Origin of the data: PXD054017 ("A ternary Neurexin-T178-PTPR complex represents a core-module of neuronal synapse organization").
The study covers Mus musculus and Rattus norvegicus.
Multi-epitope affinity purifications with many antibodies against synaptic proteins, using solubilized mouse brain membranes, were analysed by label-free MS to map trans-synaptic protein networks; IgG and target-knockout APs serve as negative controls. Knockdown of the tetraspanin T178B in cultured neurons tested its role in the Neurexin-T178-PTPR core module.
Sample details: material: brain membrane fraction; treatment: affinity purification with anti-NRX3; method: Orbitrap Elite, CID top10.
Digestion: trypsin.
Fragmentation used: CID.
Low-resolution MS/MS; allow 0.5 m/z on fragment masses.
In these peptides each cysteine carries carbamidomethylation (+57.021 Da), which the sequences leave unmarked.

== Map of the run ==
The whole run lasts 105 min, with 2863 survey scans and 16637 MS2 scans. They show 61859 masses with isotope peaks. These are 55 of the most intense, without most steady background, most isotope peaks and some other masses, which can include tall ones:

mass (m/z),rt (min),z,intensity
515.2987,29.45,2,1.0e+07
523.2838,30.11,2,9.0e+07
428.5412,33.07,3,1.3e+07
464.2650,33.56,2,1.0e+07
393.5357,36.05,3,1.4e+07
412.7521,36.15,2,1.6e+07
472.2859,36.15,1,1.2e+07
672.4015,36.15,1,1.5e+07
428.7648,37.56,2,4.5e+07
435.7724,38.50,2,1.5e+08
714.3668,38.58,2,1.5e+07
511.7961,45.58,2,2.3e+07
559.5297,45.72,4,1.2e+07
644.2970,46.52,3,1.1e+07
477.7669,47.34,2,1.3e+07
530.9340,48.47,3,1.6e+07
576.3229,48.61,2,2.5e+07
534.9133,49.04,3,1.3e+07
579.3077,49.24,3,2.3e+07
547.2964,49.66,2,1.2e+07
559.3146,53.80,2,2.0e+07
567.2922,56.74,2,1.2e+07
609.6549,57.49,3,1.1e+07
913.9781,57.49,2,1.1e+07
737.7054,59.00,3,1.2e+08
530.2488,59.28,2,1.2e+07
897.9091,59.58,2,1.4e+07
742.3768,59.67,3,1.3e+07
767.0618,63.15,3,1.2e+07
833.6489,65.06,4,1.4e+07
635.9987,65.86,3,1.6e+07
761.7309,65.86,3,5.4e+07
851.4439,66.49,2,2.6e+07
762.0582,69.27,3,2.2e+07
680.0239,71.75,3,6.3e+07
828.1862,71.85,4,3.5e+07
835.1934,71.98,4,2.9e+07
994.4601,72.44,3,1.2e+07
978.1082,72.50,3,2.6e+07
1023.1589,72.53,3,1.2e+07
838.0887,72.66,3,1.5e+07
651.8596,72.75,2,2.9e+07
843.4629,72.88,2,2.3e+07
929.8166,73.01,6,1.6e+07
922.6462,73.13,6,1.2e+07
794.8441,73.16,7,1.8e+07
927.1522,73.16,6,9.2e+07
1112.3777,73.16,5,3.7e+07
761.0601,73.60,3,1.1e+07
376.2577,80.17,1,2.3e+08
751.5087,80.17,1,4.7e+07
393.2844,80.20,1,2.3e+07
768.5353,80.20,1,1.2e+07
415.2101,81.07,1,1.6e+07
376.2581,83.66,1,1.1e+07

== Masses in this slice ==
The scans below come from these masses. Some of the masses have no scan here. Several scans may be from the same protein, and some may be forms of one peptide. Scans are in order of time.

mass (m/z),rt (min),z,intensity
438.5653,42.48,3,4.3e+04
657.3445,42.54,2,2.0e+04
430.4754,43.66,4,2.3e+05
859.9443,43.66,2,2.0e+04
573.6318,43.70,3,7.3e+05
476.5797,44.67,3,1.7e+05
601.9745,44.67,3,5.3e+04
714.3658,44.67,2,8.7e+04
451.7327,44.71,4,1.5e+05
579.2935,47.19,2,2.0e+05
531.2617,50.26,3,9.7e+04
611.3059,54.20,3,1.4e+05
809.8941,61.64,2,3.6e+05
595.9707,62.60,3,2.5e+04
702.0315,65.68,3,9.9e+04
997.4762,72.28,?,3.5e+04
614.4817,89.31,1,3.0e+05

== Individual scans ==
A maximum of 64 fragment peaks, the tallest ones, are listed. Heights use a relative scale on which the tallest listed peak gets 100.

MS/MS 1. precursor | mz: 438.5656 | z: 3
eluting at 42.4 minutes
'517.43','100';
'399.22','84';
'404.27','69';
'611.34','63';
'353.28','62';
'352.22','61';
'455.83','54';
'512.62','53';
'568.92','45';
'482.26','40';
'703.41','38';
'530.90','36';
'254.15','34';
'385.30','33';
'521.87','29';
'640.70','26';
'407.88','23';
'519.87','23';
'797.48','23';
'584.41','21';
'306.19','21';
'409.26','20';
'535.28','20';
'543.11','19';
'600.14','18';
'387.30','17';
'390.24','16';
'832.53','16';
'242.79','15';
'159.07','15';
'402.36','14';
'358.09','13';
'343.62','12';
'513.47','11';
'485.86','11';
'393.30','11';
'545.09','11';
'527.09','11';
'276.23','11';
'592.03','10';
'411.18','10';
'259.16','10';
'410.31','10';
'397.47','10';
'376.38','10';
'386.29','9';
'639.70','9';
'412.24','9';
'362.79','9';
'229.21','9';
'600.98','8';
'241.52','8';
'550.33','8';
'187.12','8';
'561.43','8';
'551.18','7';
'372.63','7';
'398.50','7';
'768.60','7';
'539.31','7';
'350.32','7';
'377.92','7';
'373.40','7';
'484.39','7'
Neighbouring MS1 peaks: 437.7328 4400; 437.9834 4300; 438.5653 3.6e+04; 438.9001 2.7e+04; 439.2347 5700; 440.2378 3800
Peak labels: 517.43 (y4), 399.22 (b6²⁺), 404.27 (y3), 611.34 (b5), 353.28 (b3), 352.22 (y5²⁺), 455.83 (b7²⁺), 482.26 (b4), 703.41 (y5), 530.90 (y8²⁺), 254.15 (b2), 519.87 (b8²⁺), 797.48 (b6), 584.41 (b9²⁺), 306.19 (b5²⁺), 832.53 (y6), 159.07 (imm. W), 276.23 (y2), 259.16 (y2-NH3 or y4²⁺)
Proposed sequence: RPVEEWLQEK
Probability: 99%

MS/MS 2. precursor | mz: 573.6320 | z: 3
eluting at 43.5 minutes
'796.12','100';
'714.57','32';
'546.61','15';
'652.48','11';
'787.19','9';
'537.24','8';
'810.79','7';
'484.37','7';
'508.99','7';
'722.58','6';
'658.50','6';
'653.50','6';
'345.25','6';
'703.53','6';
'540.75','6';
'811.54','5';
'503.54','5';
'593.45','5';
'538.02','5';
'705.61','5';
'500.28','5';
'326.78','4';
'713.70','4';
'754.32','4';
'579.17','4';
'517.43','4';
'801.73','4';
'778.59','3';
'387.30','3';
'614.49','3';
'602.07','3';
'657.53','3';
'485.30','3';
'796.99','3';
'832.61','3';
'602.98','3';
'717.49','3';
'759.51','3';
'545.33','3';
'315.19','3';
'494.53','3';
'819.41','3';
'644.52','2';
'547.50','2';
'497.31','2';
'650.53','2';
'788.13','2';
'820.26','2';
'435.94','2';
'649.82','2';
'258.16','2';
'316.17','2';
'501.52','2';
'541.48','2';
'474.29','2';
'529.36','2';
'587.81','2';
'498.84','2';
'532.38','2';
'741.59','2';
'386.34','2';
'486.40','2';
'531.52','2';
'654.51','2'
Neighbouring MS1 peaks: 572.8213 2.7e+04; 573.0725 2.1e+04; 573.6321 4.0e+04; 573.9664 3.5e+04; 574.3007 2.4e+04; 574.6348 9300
Peak labels: 796.12 (y12²⁺), 714.57 (y11²⁺), 787.19 (b12²⁺ or y12-H2O²⁺), 517.43 (y4)
Proposed sequence: KYNRPVEEWLQEK
Probability: 99%

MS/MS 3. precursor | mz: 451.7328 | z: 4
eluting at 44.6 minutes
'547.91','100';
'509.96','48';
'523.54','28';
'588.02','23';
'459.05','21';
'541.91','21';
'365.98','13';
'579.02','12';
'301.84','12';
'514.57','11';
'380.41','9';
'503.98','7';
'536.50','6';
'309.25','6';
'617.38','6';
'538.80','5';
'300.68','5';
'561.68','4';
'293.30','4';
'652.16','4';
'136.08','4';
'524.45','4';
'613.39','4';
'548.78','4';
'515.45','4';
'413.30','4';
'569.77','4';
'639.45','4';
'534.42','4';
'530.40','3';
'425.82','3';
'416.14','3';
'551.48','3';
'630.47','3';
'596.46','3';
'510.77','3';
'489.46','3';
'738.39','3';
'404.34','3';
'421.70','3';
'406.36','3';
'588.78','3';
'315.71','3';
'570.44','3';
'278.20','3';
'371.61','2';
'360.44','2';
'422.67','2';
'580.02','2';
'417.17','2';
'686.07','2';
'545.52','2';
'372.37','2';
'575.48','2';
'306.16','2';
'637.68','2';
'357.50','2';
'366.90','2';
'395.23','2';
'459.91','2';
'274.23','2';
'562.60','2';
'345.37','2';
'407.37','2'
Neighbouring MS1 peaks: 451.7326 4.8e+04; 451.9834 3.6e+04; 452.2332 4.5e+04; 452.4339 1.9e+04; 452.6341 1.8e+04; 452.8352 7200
Peak labels: 547.91 (y13³⁺), 509.96 (y12³⁺), 523.54 (y8²⁺), 588.02 (y9²⁺), 459.05 (y7²⁺), 365.98 (y6²⁺), 579.02 (y9-H2O²⁺), 380.41 (b6²⁺), 617.38 (y5), 630.47 (b5), 278.20 (b2)
Proposed sequence: YNRPVEEWLQEKGR
Probability: 99%

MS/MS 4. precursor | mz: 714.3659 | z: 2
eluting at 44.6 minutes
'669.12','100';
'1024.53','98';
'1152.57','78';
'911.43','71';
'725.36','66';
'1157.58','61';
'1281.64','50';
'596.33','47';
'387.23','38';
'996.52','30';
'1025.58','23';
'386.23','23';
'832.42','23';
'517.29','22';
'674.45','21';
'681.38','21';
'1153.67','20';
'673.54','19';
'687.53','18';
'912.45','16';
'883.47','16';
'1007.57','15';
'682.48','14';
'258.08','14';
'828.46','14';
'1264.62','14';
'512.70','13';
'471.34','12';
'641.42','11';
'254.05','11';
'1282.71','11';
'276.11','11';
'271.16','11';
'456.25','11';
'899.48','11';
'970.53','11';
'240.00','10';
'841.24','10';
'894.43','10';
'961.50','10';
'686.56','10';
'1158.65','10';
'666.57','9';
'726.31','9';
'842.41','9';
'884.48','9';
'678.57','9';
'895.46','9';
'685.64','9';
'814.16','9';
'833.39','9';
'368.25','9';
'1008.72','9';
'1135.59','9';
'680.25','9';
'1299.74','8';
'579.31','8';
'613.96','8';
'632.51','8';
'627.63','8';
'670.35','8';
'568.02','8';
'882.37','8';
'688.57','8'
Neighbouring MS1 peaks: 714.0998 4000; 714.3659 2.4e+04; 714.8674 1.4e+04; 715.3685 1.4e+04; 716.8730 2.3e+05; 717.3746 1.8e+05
Relative to scan 1, this peptide measures about 114.04 Da heavier. The peaks in common include that scan's y2, y4 and y6. Moved by the same mass: scan 1's b2 to 368.25 (b3 here), b4 to 596.33 (b5 here), b5 to 725.36 (b6 here), b6 to 911.43 (b7 here).
Peak labels: 1024.53 (b8), 1152.57 (b9), 911.43 (b7), 725.36 (b6), 1157.58 (y9), 1281.64 (b10), 596.33 (b5), 387.23 (y3-NH3), 996.52 (a8), 1025.58 (b8 isotope), 386.23 (y3-H2O), 832.42 (y6), 517.29 (y4), 1153.67 (b9 isotope), 912.45 (b7 isotope), 883.47 (a7), 1007.57 (b8-NH3), 1264.62 (b10-NH3), 254.05 (b2-NH3), 1282.71 (b10 isotope), 276.11 (y2), 271.16 (b2), 894.43 (b7-NH3), 961.50 (y7), 1158.65 (y9 isotope), 726.31 (b6 isotope), 833.39 (y6 isotope), 368.25 (b3), 1008.72 (b8-NH3 isotope), 1135.59 (b9-NH3), 579.31 (b5-NH3 or y9²⁺), 568.02 (b9-H2O²⁺)
Proposed sequence: NRPVEEWLQEK
Probability: 99%

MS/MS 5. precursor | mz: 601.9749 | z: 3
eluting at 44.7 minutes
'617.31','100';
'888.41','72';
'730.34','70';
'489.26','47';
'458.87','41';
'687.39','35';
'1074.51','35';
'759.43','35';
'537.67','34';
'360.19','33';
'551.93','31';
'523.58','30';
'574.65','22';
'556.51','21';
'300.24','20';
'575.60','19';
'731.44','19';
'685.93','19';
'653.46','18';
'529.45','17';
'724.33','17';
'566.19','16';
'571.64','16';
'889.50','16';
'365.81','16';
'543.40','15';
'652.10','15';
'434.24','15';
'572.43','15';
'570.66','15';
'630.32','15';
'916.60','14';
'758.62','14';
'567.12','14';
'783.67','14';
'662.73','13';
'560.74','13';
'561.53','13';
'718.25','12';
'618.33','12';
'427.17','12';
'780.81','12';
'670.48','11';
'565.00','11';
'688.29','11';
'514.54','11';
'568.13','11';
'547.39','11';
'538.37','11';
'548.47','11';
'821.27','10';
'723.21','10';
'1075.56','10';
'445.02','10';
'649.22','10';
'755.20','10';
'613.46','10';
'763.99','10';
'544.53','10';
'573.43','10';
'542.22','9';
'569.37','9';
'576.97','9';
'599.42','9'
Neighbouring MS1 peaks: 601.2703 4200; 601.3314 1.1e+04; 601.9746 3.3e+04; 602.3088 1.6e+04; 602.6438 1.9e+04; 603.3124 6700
The same neutral mass as scan 3, at another charge and at about the same time. Recurring here: scan 3's b5, y5, y6²⁺, y7²⁺ and y8²⁺.
Peak labels: 617.31 (y5), 888.41 (b7), 730.34 (y6), 489.26 (y4), 458.87 (y7²⁺), 1074.51 (b8), 759.43 (b6), 537.67 (b8²⁺), 360.19 (y3), 523.58 (y8²⁺), 731.44 (y6 isotope), 685.93 (y11²⁺), 889.50 (b7 isotope), 365.81 (y6²⁺), 434.24 (b3), 630.32 (b5), 618.33 (y5 isotope), 1075.56 (b8 isotope), 763.99 (y12²⁺)
Proposed sequence: YNRPVEEWLQEKGR
Probability: 99%

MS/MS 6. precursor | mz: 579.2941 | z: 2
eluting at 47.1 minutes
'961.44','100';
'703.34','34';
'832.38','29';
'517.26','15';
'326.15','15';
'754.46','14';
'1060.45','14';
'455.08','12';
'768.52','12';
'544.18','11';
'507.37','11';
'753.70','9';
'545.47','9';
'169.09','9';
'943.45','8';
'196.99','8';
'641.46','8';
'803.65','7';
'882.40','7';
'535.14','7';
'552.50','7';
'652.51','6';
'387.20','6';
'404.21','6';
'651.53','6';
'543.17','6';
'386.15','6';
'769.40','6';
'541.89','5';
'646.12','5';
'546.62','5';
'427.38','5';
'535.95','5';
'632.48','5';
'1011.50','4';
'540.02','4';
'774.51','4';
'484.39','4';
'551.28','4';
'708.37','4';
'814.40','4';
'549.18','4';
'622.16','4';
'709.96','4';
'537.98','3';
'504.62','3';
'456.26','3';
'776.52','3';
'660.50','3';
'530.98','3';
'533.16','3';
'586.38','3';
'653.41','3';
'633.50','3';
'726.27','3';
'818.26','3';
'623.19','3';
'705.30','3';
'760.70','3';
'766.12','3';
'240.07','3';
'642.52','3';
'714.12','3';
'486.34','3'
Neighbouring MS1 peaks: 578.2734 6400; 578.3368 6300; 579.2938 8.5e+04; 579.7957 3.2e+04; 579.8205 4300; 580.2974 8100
Against scan 1, this peptide measures about 156.10 Da lighter. Recurring here: scan 1's y3, y4, y5 and y6. Shifted by that mass: scan 1's b3 to 196.99 (b2 here), b4 to 326.15 (b3 here), b5 to 455.08 (b4 here).
Peak labels: 961.44 (y7), 703.34 (y5), 832.38 (y6), 517.26 (y4), 326.15 (b3), 754.46 (b6), 1060.45 (y8), 455.08 (b4), 169.09 (a2), 943.45 (y7-H2O), 196.99 (b2), 882.40 (b7), 387.20 (y3-NH3), 404.21 (y3), 386.15 (y3-H2O), 1011.50 (b8), 814.40 (y6-H2O), 456.26 (b4 isotope)
Proposed sequence: PVEEWLQEK
Probability: 99%

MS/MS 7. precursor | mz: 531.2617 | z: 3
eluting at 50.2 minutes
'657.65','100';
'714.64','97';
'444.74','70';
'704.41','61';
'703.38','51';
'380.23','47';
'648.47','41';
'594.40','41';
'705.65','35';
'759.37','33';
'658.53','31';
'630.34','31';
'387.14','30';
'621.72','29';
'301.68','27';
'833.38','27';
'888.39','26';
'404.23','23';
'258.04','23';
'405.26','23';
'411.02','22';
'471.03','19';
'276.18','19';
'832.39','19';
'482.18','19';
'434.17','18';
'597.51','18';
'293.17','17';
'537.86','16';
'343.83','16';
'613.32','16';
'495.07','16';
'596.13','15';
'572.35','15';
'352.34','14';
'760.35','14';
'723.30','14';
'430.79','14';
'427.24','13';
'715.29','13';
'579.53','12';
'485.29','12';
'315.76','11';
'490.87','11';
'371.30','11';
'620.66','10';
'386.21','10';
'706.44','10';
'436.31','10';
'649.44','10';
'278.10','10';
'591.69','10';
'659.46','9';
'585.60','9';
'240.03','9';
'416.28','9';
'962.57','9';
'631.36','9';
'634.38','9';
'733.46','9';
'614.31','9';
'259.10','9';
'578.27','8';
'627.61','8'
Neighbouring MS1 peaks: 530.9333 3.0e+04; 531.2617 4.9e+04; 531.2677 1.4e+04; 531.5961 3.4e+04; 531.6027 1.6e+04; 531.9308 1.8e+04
Against scan 3, this peptide measures about 212.14 Da lighter. The peaks in common include that scan's b2, b5 and b6²⁺.
Peak labels: 657.65 (y10²⁺), 714.64 (y11²⁺ or b11-H2O²⁺), 444.74 (b7²⁺), 704.41 (y5), 380.23 (b6²⁺), 594.40 (b9²⁺), 759.37 (b6), 630.34 (b5), 833.38 (y6), 888.39 (b7), 276.18 (y2), 434.17 (b3), 537.86 (b8²⁺), 613.32 (b5-NH3), 760.35 (b6 isotope), 723.30 (b11²⁺), 315.76 (b5²⁺), 371.30 (b6-H2O²⁺), 278.10 (b2), 631.36 (b5 isotope), 614.31 (b5-NH3 isotope)
Proposed sequence: YNRPVEEWLQ[Deamidated]EK
Probability: 90%

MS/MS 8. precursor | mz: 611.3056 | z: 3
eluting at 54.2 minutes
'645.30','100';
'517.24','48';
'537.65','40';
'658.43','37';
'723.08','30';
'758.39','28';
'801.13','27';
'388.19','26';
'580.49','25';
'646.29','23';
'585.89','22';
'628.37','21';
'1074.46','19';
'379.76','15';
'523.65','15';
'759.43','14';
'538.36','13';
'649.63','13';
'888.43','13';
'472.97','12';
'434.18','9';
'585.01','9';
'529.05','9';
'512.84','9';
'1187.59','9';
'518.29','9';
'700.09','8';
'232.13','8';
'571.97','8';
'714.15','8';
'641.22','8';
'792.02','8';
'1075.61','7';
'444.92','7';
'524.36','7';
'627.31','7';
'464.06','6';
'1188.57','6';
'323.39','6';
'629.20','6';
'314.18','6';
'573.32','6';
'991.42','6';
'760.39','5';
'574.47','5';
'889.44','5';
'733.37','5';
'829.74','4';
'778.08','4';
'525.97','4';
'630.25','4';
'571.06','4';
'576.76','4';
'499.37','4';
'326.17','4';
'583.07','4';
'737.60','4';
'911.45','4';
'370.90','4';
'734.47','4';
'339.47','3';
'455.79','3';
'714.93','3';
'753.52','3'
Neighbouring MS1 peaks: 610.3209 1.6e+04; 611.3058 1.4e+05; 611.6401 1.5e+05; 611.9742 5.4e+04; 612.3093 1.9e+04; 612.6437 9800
Relative to scan 5, this peptide measures about 27.99 Da heavier. Shared peaks include scan 5's b3, b7 and b8. Moved by the same mass, divided by the ion's charge: scan 5's y3 to 388.19, y4 to 517.24, y5 to 645.30, y6 to 758.39, y6²⁺ to 379.76.
Peak labels: 645.30 (y5), 517.24 (y4), 537.65 (b8²⁺ or y8²⁺), 658.43 (b10²⁺), 723.08 (b11²⁺), 758.39 (y6), 801.13 (b12²⁺), 388.19 (y3), 646.29 (y5 isotope), 628.37 (y5-NH3), 1074.46 (b8), 379.76 (y6²⁺), 888.43 (b7), 472.97 (y7²⁺), 434.18 (b3), 1187.59 (b9), 518.29 (y4 isotope), 700.09 (y11²⁺), 232.13 (y2), 1075.61 (b8 isotope), 444.92 (b7²⁺), 627.31 (y5-H2O), 1188.57 (b9 isotope), 629.20 (y5-NH3 isotope), 889.44 (b7 isotope), 778.08 (y12²⁺)
Proposed sequence: YNRPVEEWLQEK[Formyl]GR
Probability: 90%

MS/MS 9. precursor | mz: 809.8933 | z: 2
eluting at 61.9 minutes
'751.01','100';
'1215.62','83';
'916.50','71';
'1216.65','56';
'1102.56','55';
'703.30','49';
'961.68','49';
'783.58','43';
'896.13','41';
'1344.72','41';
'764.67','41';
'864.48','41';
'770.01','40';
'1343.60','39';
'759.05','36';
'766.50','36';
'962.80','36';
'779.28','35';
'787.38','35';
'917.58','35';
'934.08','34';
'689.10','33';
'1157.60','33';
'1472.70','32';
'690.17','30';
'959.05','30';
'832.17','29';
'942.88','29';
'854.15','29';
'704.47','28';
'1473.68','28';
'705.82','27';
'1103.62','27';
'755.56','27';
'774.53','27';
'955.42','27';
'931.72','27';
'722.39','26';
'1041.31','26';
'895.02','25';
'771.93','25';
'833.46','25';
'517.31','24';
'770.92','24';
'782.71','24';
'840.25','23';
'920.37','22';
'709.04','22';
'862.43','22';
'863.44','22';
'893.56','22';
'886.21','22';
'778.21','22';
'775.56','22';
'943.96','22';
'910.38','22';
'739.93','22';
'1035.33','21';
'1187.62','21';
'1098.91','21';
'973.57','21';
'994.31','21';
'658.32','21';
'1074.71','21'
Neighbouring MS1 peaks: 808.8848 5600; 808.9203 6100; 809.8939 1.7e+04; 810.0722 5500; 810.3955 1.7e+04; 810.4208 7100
Relative to scan 4, this peptide measures about 191.05 Da heavier. Shared peaks include scan 4's y4, y7 and y9. Moved by the same mass: that scan's b5 to 787.38 (b6 here), b6 to 916.50 (b7 here), b7 to 1102.56 (b8 here), b8 to 1215.62 (b9 here), b9 to 1343.60 (b10 here).
Peak labels: 1215.62 (b9), 916.50 (b7), 1216.65 (b9 isotope), 1102.56 (b8), 703.30 (y5), 961.68 (y7), 1344.72 (b10 isotope), 1343.60 (b10), 962.80 (y7 isotope), 787.38 (b6), 917.58 (b7 isotope), 1157.60 (y9), 1472.70 (b11), 704.47 (y5 isotope), 1473.68 (b11 isotope), 1103.62 (b8 isotope), 517.31 (y4), 1187.62 (a9), 658.32 (b5)
Proposed sequence: [Formyl]-YNRPVEEWLQEK
Probability: 80%
Runners-up: other (20%)

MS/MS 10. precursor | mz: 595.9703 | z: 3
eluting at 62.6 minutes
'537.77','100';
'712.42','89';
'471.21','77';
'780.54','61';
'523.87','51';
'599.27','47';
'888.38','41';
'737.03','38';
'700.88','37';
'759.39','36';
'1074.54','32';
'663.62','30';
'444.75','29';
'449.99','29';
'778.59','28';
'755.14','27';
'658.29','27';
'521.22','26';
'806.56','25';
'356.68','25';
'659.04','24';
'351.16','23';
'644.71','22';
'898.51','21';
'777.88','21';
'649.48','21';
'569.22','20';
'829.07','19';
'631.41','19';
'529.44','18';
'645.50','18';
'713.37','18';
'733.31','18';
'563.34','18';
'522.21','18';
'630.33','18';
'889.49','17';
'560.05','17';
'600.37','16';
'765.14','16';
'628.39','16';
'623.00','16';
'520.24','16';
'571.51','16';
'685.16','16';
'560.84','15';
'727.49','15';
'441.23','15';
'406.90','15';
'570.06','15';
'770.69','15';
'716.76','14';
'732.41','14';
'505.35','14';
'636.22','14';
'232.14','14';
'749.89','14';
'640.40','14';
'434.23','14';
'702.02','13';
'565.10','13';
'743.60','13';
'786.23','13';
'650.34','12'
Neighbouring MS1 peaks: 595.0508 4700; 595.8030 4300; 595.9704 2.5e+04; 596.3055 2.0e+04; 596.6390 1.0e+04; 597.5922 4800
Compared with scan 3, this peptide measures about 18.01 Da lighter. Recurring here: that scan's b5. Moved by the same mass, divided by the ion's charge: that scan's y5 to 599.27, y6²⁺ to 356.68, y7²⁺ to 449.99.
Peak labels: 537.77 (b8²⁺), 712.42 (y6), 471.21 (y4), 599.27 (y5), 888.38 (b7), 759.39 (b6), 1074.54 (b8), 444.75 (b7²⁺), 449.99 (y7²⁺), 755.14 (y12²⁺), 658.29 (b10²⁺), 806.56 (b13²⁺), 356.68 (y6²⁺), 898.51 (y7), 777.88 (b12²⁺), 649.48 (b10-H2O²⁺), 713.37 (y6 isotope), 630.33 (b5), 889.49 (b7 isotope), 600.37 (y5 isotope), 628.39 (y10²⁺), 232.14 (y2), 434.23 (b3)
Proposed sequence: YNRPVEEWLQE[Dehydrated]KGR
Probability: 90%

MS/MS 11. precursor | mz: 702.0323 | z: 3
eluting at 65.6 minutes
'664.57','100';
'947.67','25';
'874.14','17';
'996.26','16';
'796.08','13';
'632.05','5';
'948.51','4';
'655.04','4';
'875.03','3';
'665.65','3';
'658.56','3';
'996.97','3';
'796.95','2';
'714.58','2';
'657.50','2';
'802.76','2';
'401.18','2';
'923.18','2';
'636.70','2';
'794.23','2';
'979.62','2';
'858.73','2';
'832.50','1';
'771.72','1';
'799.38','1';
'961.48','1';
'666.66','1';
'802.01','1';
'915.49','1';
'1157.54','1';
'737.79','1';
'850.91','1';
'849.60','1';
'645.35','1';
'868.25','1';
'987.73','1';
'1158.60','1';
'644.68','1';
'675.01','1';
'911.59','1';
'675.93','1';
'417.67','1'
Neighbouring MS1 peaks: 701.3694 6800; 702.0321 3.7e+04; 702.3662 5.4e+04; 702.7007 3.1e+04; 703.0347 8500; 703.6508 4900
Peak labels: 664.57 (y15³⁺), 947.67 (y14²⁺ or b7), 874.14 (y13²⁺), 996.26 (y15²⁺), 796.08 (y12²⁺), 632.05 (y14³⁺), 714.58 (y11²⁺), 657.50 (y10²⁺)
Proposed sequence: IPFK[Formyl]YNRPVEEWLQEK
Probability: 75%
Runners-up: [Formyl]-IPFKYNRPVEEWLQEK (10%)
Positional isomers that this scan does not fully resolve.

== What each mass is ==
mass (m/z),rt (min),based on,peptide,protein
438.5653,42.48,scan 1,RPVEEWLQEK,Nrxn3
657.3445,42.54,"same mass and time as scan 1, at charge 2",RPVEEWLQEK,Nrxn3
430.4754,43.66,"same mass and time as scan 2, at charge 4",KYNRPVEEWLQEK,Nrxn3
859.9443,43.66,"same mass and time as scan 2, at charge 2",KYNRPVEEWLQEK,Nrxn3
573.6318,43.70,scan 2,KYNRPVEEWLQEK,Nrxn3
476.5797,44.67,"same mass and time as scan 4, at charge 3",NRPVEEWLQEK,Nrxn3
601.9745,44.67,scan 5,YNRPVEEWLQEKGR,Nrxn3
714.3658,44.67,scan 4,NRPVEEWLQEK,Nrxn3
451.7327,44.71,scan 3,YNRPVEEWLQEKGR,Nrxn3
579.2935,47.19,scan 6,PVEEWLQEK,Nrxn3
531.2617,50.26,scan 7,YNRPVEEWLQ[Deamidated]EK,Nrxn3
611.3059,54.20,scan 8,YNRPVEEWLQEK[Formyl]GR,Nrxn3
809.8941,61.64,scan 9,[Formyl]-YNRPVEEWLQEK (uncertain),"Nrxn3, if the peptide is right"
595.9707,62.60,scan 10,YNRPVEEWLQE[Dehydrated]KGR,Nrxn3
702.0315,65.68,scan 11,IPFK[Formyl]YNRPVEEWLQEK (site uncertain),Nrxn3
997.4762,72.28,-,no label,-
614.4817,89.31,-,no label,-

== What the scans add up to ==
- Scans 1, 2, 3, 4, 5, 6, 7, 8, 10 and 11: 7 peptides of Neurexin-3 (Nrxn3, Q6P9K9). These scans cover residues 1220-1237 of its 1571 residues. Scan 9 may belong here too.